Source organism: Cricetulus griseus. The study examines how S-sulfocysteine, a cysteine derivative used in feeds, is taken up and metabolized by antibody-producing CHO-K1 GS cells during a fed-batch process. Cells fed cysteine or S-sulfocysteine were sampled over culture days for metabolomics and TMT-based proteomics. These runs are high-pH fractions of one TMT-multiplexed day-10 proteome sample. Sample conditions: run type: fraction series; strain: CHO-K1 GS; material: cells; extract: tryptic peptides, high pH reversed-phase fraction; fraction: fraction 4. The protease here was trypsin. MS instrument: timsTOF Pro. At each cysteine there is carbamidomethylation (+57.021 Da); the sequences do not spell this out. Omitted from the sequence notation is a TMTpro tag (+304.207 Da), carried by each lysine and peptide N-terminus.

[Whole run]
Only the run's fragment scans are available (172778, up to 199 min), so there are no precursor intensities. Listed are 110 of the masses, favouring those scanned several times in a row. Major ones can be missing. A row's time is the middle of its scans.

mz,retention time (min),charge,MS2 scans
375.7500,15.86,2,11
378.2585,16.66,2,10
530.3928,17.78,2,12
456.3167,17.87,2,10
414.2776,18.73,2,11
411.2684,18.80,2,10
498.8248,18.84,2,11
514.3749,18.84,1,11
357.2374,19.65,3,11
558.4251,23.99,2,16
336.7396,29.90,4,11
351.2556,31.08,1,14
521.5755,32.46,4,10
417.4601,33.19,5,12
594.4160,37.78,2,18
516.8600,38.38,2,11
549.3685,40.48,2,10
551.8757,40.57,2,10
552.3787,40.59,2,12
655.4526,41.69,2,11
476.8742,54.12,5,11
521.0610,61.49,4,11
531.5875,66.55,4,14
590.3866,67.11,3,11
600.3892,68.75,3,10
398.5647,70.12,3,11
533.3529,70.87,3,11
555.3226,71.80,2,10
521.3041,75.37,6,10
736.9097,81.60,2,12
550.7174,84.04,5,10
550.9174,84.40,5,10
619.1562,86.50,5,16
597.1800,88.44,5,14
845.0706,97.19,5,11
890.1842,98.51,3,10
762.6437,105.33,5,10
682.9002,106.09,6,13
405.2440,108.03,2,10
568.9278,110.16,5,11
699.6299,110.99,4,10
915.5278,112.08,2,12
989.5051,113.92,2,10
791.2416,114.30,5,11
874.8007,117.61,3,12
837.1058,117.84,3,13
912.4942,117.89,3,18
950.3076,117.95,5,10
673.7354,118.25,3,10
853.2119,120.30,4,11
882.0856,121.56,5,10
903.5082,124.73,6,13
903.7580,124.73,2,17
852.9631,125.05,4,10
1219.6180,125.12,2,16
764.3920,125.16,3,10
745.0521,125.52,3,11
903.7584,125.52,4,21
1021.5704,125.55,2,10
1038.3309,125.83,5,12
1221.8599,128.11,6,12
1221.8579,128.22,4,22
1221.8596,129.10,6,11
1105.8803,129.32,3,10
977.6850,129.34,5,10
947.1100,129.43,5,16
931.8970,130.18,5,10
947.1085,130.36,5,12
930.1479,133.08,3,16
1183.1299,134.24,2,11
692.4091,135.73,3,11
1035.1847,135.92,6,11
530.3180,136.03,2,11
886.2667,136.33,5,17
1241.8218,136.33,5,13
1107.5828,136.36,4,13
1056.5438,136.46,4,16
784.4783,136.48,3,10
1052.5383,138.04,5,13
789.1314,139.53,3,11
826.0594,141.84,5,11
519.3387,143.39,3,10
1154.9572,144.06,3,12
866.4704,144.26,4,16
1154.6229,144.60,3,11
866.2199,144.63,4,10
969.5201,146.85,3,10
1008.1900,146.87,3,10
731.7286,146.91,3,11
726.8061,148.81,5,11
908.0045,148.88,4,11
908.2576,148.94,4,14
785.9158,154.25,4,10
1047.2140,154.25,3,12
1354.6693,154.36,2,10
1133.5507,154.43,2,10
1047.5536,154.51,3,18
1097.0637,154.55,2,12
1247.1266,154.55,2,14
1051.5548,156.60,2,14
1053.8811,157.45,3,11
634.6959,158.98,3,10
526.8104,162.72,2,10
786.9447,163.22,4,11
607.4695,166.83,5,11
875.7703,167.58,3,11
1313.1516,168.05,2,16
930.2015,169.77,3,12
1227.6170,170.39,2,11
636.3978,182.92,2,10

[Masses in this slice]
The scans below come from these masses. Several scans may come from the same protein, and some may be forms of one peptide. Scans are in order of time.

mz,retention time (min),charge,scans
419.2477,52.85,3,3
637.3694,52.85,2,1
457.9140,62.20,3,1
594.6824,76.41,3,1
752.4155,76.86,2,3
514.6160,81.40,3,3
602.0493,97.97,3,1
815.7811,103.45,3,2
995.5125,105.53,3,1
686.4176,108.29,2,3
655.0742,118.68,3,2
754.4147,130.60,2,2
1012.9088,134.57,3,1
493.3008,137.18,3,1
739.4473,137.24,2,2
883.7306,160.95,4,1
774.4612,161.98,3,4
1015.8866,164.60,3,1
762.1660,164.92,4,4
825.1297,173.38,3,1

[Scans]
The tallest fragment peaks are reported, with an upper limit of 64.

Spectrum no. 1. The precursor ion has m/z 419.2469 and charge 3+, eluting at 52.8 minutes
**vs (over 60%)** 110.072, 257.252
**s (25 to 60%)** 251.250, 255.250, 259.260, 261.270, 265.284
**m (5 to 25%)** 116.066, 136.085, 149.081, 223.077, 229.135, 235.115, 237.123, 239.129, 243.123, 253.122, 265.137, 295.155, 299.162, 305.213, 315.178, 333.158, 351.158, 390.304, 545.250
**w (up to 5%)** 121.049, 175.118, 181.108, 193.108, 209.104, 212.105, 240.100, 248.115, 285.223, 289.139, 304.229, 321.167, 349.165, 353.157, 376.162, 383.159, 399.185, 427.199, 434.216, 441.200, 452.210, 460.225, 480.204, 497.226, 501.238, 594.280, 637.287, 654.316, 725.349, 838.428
Identified fragments: y1 = 175.118 | y3 = 434.216 | y5 = 654.316 | y6 = 725.349 | y7 = 838.428 | y5-17 = 637.287 | a1 = 390.304 | internal-HT(-h2o)QM = 480.204 | immonium H = 110.072 | whole tag = 305.213
Peptide matches:
- IIAHT(-h2o)QMR 35%
From: Large ribosomal subunit protein uL3 (Rpl3, A0A8C2MUL9), if the peptide is right

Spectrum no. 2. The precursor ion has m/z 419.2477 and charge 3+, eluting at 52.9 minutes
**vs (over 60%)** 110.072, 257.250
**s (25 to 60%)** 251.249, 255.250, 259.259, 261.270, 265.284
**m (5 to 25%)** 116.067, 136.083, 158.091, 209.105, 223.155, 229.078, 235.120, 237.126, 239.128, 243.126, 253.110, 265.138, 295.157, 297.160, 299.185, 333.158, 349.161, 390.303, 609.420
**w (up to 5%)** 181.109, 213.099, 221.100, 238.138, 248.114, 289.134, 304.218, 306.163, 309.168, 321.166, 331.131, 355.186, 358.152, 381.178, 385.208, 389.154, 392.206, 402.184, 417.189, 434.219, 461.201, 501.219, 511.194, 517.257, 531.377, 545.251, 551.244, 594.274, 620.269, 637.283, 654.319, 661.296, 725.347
Identified fragments: y2 = 306.163 | y3 = 434.219 | y4 = 517.257 | y5 = 654.319 | y6 = 725.347 | b2 = 531.377 | y1-17 = 158.091 | y2-17 = 289.134 | y3-17 = 417.189 | y5-17 = 637.283 | a1 = 390.303 | internal-HT(-h2o)Q = 349.161 | immonium H = 110.072
Peptide matches:
- IIAHT(-h2o)QMR 40%
From: Large ribosomal subunit protein uL3 (Rpl3, A0A8C2MUL9), if the peptide is right

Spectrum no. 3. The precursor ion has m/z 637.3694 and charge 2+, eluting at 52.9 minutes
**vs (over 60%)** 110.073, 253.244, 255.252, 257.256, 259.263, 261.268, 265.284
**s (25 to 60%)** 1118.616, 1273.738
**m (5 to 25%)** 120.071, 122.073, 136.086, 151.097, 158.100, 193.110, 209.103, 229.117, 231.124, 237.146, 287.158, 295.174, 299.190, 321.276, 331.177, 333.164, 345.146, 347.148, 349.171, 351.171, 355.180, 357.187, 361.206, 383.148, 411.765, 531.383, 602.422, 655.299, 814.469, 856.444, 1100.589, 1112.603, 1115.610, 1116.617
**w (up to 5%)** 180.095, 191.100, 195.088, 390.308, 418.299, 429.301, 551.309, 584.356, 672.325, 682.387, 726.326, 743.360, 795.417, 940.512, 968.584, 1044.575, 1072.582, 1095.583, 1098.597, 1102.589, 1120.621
Identified fragments: y5 = 672.325 | y6 = 743.360 | y7 = 856.444 | b1 = 418.299 | b2 = 531.383 | b3 = 602.422 | b6 = 968.584 | y5-17 = 655.299 | b5-18(2+) = 411.765 | a1 = 390.308 | prec = 1273.738 | immonium H = 110.073
Peptide matches:
- IIAHTQMR 90%
From: Large ribosomal subunit protein uL3 (Rpl3, A0A8C2MUL9)

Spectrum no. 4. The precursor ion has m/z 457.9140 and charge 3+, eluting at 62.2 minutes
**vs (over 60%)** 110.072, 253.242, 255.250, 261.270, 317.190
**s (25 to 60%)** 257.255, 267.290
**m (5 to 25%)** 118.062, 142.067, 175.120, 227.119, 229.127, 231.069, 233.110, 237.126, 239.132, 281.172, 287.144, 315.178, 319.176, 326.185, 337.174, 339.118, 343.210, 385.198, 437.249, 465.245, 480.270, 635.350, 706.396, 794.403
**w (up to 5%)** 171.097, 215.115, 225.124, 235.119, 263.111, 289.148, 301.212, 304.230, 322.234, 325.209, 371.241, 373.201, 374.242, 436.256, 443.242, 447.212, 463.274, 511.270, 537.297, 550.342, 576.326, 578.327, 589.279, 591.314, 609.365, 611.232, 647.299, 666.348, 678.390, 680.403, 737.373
Identified fragments: y1 = 175.120 | y3 = 343.210 | y4 = 480.270 | y5 = 666.348 | y6 = 737.373 | y7 = 794.403 | b1 = 465.245 | b2 = 578.327 | b3 = 635.350 | b4 = 706.396 | y2-17 = 229.127 | y3-17 = 326.185 | a1 = 437.249 | a2 = 550.342 | a4 = 678.390 | immonium H = 110.072
Peptide matches:
- CIGAWHPAR 99%
From: Large ribosomal subunit protein uL3 (Rpl3, A0A8C2MUL9)

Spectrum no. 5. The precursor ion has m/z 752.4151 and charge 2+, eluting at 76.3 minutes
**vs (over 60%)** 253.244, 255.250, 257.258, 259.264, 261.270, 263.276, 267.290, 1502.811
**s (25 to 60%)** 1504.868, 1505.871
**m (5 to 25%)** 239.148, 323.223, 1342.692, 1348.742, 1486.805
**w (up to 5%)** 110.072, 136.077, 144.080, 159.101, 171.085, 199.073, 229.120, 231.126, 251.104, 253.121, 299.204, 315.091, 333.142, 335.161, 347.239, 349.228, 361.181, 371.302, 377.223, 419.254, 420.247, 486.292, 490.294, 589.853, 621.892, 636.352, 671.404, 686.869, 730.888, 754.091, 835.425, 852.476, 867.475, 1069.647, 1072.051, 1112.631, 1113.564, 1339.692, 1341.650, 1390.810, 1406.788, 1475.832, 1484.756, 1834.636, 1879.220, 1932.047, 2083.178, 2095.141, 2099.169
Identified fragments: no assignments
Peptide matches: not identified

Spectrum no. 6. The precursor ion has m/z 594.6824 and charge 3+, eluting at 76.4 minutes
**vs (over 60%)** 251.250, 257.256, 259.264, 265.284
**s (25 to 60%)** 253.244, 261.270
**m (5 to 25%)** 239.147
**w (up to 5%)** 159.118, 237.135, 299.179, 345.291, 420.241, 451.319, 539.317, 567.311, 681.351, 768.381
Identified fragments: y1 = 451.319 | b1 = 420.241 | b2 = 567.311 | b3 = 681.351 | b4 = 768.381 | a2 = 539.317
Peptide matches:
- DFNSMKK 90%
From: Large ribosomal subunit protein uL3 (Rpl3, A0A8C2MUL9)

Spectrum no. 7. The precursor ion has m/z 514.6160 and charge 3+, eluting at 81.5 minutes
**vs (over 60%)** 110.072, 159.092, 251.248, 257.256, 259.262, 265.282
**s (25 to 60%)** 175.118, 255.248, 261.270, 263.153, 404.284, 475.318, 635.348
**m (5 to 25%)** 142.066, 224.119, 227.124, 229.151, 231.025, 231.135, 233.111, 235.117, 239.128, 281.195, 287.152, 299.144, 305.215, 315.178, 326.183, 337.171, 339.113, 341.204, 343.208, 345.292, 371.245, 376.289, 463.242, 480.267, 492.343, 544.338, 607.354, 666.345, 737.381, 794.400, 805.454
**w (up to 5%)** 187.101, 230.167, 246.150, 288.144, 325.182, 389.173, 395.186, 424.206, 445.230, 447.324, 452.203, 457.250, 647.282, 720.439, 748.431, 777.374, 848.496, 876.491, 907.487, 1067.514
Against scan 4, this peptide measures about 170.11 Da heavier. Recurring here: scan 4's y1, y3, y4, y5, y6 and y7. Shifted by that mass: scan 4's b1 to 635.348 (b3 here), b2 to 748.431 (b4 here), b3 to 805.454 (b5 here), b4 to 876.491 (b6 here).
Identified fragments: y1 = 175.118 | y3 = 343.208 | y4 = 480.267 | y5 = 666.345 | y6 = 737.381 | y7 = 794.400 | y8 = 907.487 | y9 = 1067.514 | b1 = 404.284 | b2 = 475.318 | b3 = 635.348 | b4 = 748.431 | b5 = 805.454 | b6 = 876.491 | y3-17 = 326.183 | y4-17 = 463.242 | y7-17 = 777.374 | a1 = 376.289 | a2 = 447.324 | a3 = 607.354 | a4 = 720.439 | a6 = 848.496 | internal-HP = 235.117 | internal-GAWH = 452.203 | immonium H = 110.072 | immonium W = 159.092 | whole tag = 305.215
Peptide matches:
- VACIGAWHPAR 99%
From: Large ribosomal subunit protein uL3 (Rpl3, A0A8C2MUL9)

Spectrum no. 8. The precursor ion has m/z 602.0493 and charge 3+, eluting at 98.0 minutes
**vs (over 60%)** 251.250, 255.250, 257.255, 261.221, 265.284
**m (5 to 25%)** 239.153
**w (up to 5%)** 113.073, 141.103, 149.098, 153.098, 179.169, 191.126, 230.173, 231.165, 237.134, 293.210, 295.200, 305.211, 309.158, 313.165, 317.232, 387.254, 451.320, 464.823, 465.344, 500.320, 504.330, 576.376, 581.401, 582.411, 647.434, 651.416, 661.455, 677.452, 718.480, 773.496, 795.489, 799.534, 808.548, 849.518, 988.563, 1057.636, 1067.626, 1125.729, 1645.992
Identified fragments: y1 = 451.320 | y3 = 661.455 | y4 = 718.480 | y5 = 849.518 | y7 = 1067.626 | b2 = 808.548
Peptide matches:
- KAFMGPLK 90%
From: Large ribosomal subunit protein uL3 (Rpl3, A0A8C2MUL9)

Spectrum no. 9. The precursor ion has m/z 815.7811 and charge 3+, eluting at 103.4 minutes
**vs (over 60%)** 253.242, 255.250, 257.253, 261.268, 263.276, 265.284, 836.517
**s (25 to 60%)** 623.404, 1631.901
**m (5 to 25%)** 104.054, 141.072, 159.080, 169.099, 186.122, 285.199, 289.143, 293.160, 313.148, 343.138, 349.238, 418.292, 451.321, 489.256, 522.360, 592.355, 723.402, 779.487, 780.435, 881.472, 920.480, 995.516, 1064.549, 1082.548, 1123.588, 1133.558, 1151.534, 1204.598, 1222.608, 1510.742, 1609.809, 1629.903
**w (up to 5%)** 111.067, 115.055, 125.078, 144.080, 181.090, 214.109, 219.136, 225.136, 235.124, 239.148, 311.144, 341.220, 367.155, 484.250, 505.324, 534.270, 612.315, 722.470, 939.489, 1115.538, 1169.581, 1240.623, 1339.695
Identified fragments: y1 = 451.321 | y2 = 522.360 | y3 = 623.404 | y4 = 722.470 | y5 = 779.487 | y6 = 836.517 | b1 = 418.292 | b2 = 505.324 | b3 = 592.355 | b4 = 723.402 | b5 = 780.435 | b6 = 881.472 | b8 = 995.516 | b9 = 1082.548 | b10 = 1169.581 | b11 = 1240.623 | b12 = 1339.695 | b14 = 1510.742 | b15 = 1609.809 | b7-18 = 920.480 | b9-18 = 1064.549 | b11-18 = 1222.608 | immonium M = 104.054
Peptide matches:
- LSSMGTGGSSAVGNVGGVTAK 99%
From: E2F-associated phosphoprotein (Eapp, A0A061I3H2)

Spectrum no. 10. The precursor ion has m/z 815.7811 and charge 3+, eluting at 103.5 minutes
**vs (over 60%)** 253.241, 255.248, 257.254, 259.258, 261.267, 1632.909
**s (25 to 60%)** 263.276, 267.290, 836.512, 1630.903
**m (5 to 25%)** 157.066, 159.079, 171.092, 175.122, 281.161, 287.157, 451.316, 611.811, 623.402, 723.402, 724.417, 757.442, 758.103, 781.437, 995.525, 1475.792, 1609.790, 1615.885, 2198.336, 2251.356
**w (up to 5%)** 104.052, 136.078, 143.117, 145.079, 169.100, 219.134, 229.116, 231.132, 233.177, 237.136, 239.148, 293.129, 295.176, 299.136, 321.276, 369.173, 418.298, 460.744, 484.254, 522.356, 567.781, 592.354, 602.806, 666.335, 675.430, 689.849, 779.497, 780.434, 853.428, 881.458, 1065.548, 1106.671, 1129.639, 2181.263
Same precursor as scan 9 and at about the same time. Shared peaks include that scan's b6, b8, b15, y1, y2, y3, y5 and y6.
Identified fragments: y1 = 451.316 | y2 = 522.356 | y3 = 623.402 | y5 = 779.497 | y6 = 836.512 | y9 = 1106.671 | b1 = 418.298 | b3 = 592.354 | b4 = 723.402 | b5 = 780.434 | b6 = 881.458 | b8 = 995.525 | b15 = 1609.790 | immonium M = 104.052
Peptide matches:
- LSSMGTGGSSAVGNVGGVTAK 90%
From: E2F-associated phosphoprotein (Eapp, A0A061I3H2)

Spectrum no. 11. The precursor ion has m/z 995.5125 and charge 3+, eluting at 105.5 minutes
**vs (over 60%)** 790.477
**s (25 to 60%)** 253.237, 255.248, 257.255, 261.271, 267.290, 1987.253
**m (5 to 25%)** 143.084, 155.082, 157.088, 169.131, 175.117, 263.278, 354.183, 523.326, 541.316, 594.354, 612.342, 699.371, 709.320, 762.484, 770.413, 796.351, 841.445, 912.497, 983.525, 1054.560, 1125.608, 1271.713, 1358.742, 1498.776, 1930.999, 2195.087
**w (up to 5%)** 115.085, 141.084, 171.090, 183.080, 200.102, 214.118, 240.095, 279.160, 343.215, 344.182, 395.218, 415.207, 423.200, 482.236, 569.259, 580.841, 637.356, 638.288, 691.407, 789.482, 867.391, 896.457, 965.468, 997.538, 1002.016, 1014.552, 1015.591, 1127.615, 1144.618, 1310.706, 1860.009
Identified fragments: y1 = 175.117 | y3 = 343.215 | y5 = 541.316 | y6 = 612.342 | y7 = 699.371 | y8 = 770.413 | y9 = 841.445 | y10 = 912.497 | y11 = 983.525 | y12 = 1054.560 | y13 = 1125.608 | y16 = 1310.706 | y26 = 2195.087 | b2 = 523.326 | b3 = 594.354 | b4 = 691.407 | b5 = 790.477 | b8 = 1015.591 | b10 = 1271.713 | b11 = 1358.742 | b19 = 1930.999 | y4-17(2+) = 214.118 | b13-18 = 1498.776 | a5 = 762.484 | internal-PG = 155.082 | internal-AQ = 200.102 | internal-PGAQQ = 482.236
Peptide matches:
- FAAPVPGAQQSSASAGGAAAAAAASAPTAPR 90%
From: E3 ubiquitin-protein ligase ZNRF2 (Znrf2, A0A9J7GGA1)

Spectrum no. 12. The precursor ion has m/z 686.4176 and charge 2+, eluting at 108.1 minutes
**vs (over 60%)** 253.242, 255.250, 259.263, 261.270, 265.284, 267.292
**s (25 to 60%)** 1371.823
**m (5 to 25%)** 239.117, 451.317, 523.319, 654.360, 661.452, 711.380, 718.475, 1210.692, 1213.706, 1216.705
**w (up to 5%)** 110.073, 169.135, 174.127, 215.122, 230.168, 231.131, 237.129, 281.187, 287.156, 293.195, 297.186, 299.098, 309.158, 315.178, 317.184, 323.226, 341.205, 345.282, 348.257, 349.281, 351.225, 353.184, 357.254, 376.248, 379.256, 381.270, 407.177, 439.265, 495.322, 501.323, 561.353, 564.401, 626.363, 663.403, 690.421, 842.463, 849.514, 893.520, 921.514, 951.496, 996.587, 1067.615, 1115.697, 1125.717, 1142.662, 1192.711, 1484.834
Compared with scan 8, the neutral mass is about 432.31 Da lighter. Shared peaks include that scan's y1, y3, y4 and y5. Shifted by that mass: scan 8's b2 to 376.248 (b1 here).
Identified fragments: y1 = 451.317 | y2 = 564.401 | y3 = 661.452 | y4 = 718.475 | y5 = 849.514 | y6 = 996.587 | b1 = 376.248 | b2 = 523.319 | b3 = 654.360 | b4 = 711.380 | b6 = 921.514 | y4-17(2+) = 351.225 | a1 = 348.257 | a2 = 495.322 | a3 = 626.363 | a6 = 893.520 | prec = 1371.823
Peptide matches:
- AFMGPLK 90%
From: Large ribosomal subunit protein uL3 (Rpl3, A0A8C2MUL9)

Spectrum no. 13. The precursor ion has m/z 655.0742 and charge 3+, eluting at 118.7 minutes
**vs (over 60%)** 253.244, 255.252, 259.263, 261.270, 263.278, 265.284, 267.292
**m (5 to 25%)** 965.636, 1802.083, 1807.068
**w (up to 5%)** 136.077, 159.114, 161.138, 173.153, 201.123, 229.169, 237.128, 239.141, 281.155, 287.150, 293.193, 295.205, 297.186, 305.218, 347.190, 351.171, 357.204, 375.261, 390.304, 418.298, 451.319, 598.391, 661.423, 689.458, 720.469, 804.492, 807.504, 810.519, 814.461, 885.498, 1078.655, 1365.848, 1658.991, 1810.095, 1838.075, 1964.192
Identified fragments: y1 = 451.319 | y2 = 598.391 | y4 = 814.461 | y5 = 885.498 | b1 = 418.298 | a1 = 390.304
Peptide matches:
- LKDIASEFK 90%
From: Atlastin GTPase 3 (Atl3, A0A8C2QK54)

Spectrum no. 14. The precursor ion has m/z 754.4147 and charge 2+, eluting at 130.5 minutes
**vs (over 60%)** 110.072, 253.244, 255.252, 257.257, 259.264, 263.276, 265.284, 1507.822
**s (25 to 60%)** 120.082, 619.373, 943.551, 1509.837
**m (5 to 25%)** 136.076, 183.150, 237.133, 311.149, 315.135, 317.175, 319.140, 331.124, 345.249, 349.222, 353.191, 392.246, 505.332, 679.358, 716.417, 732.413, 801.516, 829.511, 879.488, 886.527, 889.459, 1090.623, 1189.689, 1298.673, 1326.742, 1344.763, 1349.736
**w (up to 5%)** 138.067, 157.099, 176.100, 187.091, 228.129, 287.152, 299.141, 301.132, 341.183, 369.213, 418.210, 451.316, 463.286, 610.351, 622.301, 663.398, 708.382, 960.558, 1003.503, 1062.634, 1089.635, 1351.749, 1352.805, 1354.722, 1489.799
Identified fragments: y2 = 319.140 | y3 = 418.210 | y5 = 622.301 | y8 = 889.459 | y9 = 1003.503 | b1 = 392.246 | b2 = 505.332 | b3 = 619.373 | b4 = 716.417 | b5 = 829.511 | b6 = 886.527 | b7 = 943.551 | b8 = 1090.623 | b9 = 1189.689 | b10 = 1326.742 | y2-18 = 301.132 | a5 = 801.516 | prec = 1507.822 | immonium H = 110.072 | immonium F = 120.082 | immonium Y = 136.076
Peptide matches:
- SINPLGGFVHY 99%
From: Large ribosomal subunit protein uL3 (Rpl3, A0A8C2MUL9)

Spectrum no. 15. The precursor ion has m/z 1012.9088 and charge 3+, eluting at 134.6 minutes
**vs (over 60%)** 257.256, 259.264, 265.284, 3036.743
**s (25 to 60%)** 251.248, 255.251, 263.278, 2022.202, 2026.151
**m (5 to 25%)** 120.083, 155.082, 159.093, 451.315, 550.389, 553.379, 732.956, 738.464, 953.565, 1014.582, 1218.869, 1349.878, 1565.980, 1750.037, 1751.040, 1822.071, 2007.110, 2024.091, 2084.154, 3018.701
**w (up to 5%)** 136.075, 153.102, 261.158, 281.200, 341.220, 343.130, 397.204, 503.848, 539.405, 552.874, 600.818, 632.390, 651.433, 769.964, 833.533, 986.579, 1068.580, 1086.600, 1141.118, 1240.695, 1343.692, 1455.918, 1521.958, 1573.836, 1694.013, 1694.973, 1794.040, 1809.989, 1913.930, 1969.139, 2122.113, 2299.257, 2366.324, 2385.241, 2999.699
Identified fragments: y1 = 451.315 | y2 = 550.389 | y3 = 651.433 | y4 = 738.464 | y6 = 953.565 | y7 = 1068.580 | y10 = 1343.692 | b4(2+) = 503.848 | b5(2+) = 553.379 | b7 = 1349.878 | b8(2+) = 732.956 | b10 = 1694.013 | b11 = 1751.040 | b12 = 1822.071 | b13 = 1969.139 | b14 = 2084.154 | b16 = 2299.257 | y15-18 = 1913.930 | b16-18(2+) = 1141.118 | immonium F = 120.083
Peptide matches:
- KVAVVLMDTQGAFDSQSTVK 99%
From: Atlastin GTPase 3 (Atl3, A0A8C2QK54)

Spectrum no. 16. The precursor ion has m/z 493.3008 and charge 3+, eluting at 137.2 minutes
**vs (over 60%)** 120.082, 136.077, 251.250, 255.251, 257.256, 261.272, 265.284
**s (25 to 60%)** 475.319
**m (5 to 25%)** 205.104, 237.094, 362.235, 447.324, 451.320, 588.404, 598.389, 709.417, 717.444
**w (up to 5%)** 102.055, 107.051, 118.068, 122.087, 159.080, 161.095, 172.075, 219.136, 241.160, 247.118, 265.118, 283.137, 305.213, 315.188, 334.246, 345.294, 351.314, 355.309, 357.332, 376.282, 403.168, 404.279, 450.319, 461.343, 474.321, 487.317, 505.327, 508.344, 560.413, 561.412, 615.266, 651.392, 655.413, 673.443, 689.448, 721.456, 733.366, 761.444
Identified fragments: y1 = 451.320 | y2 = 598.389 | y3 = 761.444 | b1 = 362.235 | b2 = 475.319 | b3 = 588.404 | b4 = 717.444 | a2 = 447.324 | a3 = 560.413 | a4 = 689.448 | immonium E = 102.055 | immonium F = 120.082 | immonium Y = 136.077 | whole tag = 305.213
Peptide matches:
- GLLEYFK 99%
From: Atlastin GTPase 3 (Atl3, A0A8C2QK54)

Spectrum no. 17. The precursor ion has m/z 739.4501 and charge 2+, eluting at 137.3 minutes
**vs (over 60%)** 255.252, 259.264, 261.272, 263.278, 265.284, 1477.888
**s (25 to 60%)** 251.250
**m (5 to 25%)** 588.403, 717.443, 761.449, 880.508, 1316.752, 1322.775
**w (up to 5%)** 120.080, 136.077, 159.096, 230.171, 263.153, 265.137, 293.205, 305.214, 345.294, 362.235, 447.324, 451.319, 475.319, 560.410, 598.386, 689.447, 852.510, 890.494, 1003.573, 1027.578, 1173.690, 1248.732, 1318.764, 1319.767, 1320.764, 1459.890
Same neutral mass as scan 16, in a different charge state and at about the same time. Recurring here: that scan's b1, b2, b3, b4, y1, y2 and y3.
Identified fragments: y1 = 451.319 | y2 = 598.386 | y3 = 761.449 | y4 = 890.494 | y5 = 1003.573 | b1 = 362.235 | b2 = 475.319 | b3 = 588.403 | b4 = 717.443 | b5 = 880.508 | b6 = 1027.578 | a2 = 447.324 | a3 = 560.410 | a4 = 689.447 | a5 = 852.510 | prec = 1477.888 | immonium F = 120.080 | immonium Y = 136.077 | whole tag = 305.214
Peptide matches:
- GLLEYFK 90%
From: Atlastin GTPase 3 (Atl3, A0A8C2QK54)

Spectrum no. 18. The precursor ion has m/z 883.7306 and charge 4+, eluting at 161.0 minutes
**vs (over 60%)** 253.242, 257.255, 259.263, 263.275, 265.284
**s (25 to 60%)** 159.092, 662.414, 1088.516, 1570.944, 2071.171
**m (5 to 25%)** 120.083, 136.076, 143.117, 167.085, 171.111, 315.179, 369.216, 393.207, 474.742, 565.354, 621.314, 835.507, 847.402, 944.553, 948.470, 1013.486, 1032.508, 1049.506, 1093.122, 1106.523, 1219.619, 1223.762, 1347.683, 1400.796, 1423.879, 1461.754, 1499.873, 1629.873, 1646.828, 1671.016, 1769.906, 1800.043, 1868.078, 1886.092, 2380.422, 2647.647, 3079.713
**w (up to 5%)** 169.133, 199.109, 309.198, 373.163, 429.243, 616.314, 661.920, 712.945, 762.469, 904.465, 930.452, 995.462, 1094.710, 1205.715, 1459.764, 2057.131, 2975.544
Identified fragments: y3 = 565.354 | y4 = 662.414 | y5 = 1094.710 | y6 = 1223.762 | y7(2+) = 661.920 | y8 = 1423.879 | y9 = 1570.944 | y10(2+) = 835.507 | y12 = 1886.092 | y14(2+) = 1093.122 | b4 = 621.314 | b6 = 847.402 | b7 = 948.470 | b8 = 1049.506 | b9 = 1106.523 | b10 = 1219.619 | b11 = 1347.683 | b13 = 1646.828 | y12-18 = 1868.078 | b7-18 = 930.452 | b9-18 = 1088.516 | internal-TVEK = 762.469 | immonium F = 120.083 | immonium W = 159.092
Peptide matches:
- GGSDPETTGIQIWSEVFTVEKPGGK 99%
From: Atlastin GTPase 3 (Atl3, A0A8C2QK54)

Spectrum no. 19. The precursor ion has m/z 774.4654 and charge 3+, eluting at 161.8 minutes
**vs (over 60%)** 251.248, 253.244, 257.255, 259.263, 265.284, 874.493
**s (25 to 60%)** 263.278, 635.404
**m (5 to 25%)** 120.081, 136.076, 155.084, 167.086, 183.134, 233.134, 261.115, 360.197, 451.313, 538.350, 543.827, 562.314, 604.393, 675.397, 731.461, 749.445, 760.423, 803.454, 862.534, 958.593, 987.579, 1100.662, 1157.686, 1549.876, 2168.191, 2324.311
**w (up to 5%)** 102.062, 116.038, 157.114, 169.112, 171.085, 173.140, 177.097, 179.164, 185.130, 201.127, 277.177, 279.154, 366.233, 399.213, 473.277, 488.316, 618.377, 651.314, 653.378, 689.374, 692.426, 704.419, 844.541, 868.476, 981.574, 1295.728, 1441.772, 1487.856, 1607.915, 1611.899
Identified fragments: y2 = 538.350 | y3 = 635.404 | y4 = 749.445 | y5 = 862.534 | b2 = 562.314 | b3 = 675.397 | b4 = 803.454 | b5 = 874.493 | b6 = 987.579 | b7 = 1100.662 | y3-17 = 618.377 | internal-IPYV = 473.277 | immonium Y = 136.076
Peptide matches:
- EQLQALIPYVLNPSK 99%
From: Atlastin GTPase 3 (Atl3, A0A8C2QK54)
Likely also present: VVDLLNQAALITNDSK (3+), giving y3 = 653.378 | b4 = 731.461 | b5 = 844.541 | b6 = 958.593 | b8 = 1157.686

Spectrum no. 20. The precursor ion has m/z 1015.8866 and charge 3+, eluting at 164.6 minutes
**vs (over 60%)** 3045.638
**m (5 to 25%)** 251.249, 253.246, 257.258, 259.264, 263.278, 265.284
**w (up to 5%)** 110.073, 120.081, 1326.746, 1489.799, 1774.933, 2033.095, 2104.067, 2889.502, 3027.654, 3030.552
Identified fragments: b10 = 1326.746 | b11 = 1489.799 | b14 = 1774.933 | prec = 3045.638 | immonium H = 110.073 | immonium F = 120.081
Peptide matches:
- SINPLGGFVHYGEVTNDFVMLK 60%
From: Large ribosomal subunit protein uL3 (Rpl3, A0A8C2MUL9), if the peptide is right

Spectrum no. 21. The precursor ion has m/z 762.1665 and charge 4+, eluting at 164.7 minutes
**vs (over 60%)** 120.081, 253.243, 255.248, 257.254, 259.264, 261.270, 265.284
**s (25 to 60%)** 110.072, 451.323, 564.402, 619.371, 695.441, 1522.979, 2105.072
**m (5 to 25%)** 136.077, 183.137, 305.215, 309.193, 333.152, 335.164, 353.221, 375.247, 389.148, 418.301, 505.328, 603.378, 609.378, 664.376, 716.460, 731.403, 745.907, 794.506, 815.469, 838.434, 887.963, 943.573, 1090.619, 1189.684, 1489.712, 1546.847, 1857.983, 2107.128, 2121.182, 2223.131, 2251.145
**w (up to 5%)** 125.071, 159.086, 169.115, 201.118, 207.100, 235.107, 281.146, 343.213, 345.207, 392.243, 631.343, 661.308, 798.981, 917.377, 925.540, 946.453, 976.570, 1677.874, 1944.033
Compared with scan 14, the neutral mass is about 1537.82 Da heavier. Recurring here: that scan's b1, b2, b3, b8 and b9.
Identified fragments: y1 = 451.323 | y2 = 564.402 | y3 = 695.441 | y4 = 794.506 | b1 = 392.243 | b2 = 505.328 | b3 = 619.371 | b8 = 1090.619 | b9 = 1189.684 | b12 = 1546.847 | b13(2+) = 838.434 | b14(2+) = 887.963 | b17 = 2105.072 | b7-18 = 925.540 | b15-18 = 1857.983 | immonium H = 110.072 | immonium F = 120.081 | immonium Y = 136.077 | whole tag = 305.215
Peptide matches:
- SINPLGGFVHYGEVTNDFVMLK 99%
From: Large ribosomal subunit protein uL3 (Rpl3, A0A8C2MUL9)

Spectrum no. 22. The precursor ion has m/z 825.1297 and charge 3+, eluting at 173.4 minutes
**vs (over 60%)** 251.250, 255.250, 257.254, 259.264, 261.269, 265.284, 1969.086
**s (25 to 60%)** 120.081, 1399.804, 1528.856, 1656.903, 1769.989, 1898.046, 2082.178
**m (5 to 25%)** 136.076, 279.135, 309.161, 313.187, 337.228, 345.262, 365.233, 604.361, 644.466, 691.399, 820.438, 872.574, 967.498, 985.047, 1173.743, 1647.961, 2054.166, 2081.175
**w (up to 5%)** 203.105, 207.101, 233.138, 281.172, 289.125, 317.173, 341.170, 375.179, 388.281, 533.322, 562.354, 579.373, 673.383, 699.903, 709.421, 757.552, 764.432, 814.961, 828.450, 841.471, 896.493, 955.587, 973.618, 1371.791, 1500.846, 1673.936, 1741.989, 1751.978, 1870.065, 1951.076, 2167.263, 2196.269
Identified fragments: y2 = 279.135 | y15 = 2054.166 | b2 = 533.322 | b3 = 604.361 | b4 = 691.399 | b5 = 820.438 | b6 = 967.498 | b7 = 1399.804 | b8 = 1528.856 | b9 = 1656.903 | b10 = 1769.989 | b11 = 1898.046 | b12 = 1969.086 | b12(2+) = 985.047 | b13 = 2082.178 | b4-18 = 673.383 | b10-18 = 1751.978 | b12-18 = 1951.076 | a8 = 1500.846 | a10 = 1741.989 | a11 = 1870.065 | internal-LQA = 313.187 | internal-KE = 562.354 | internal-EFK = 709.421 | immonium F = 120.081 | immonium Y = 136.076
Peptide matches:
- DIASEFKEQLQALIPY 99%
From: Atlastin GTPase 3 (Atl3, A0A8C2QK54)

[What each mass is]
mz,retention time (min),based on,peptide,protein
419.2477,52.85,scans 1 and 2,IIAHT(-h2o)QMR (only a guess),"Rpl3, if the peptide is right"
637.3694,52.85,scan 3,IIAHTQMR,Rpl3
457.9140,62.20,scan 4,CIGAWHPAR,Rpl3
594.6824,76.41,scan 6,DFNSMKK,Rpl3
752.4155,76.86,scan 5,unknown,-
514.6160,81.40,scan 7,VACIGAWHPAR,Rpl3
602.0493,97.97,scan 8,KAFMGPLK,Rpl3
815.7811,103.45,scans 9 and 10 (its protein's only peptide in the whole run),LSSMGTGGSSAVGNVGGVTAK,Eapp (rests on one peptide)
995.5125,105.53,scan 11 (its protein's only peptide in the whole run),FAAPVPGAQQSSASAGGAAAAAAASAPTAPR,Znrf2 (rests on one peptide)
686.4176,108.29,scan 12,AFMGPLK,Rpl3
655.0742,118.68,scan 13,LKDIASEFK,Atl3
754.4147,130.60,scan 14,SINPLGGFVHY,Rpl3
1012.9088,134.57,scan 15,KVAVVLMDTQGAFDSQSTVK,Atl3
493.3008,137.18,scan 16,GLLEYFK,Atl3
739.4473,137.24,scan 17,GLLEYFK,Atl3
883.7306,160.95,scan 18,GGSDPETTGIQIWSEVFTVEKPGGK,Atl3
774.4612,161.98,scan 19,EQLQALIPYVLNPSK,Atl3
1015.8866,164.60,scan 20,SINPLGGFVHYGEVTNDFVMLK (uncertain),"Rpl3, if the peptide is right"
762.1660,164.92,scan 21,SINPLGGFVHYGEVTNDFVMLK,Rpl3
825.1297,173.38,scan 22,DIASEFKEQLQALIPY,Atl3

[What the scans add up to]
- Scans 3, 4, 6, 7, 8, 12, 14 and 21: 8 peptides of Large ribosomal subunit protein uL3 (Rpl3, A0A8C2MUL9). These scans cover residues 150-156, 163-170, 252-262, 314-335 and 387-394 of its 404 residues. Scans 1, 2 and 20 may belong here too.
- Scans 13, 15, 16, 17, 18, 19 and 22: 6 peptides of Atlastin GTPase 3 (Atl3, A0A8C2QK54). These scans cover residues 109-153, 281-304 and 319-325 of its 540 residues.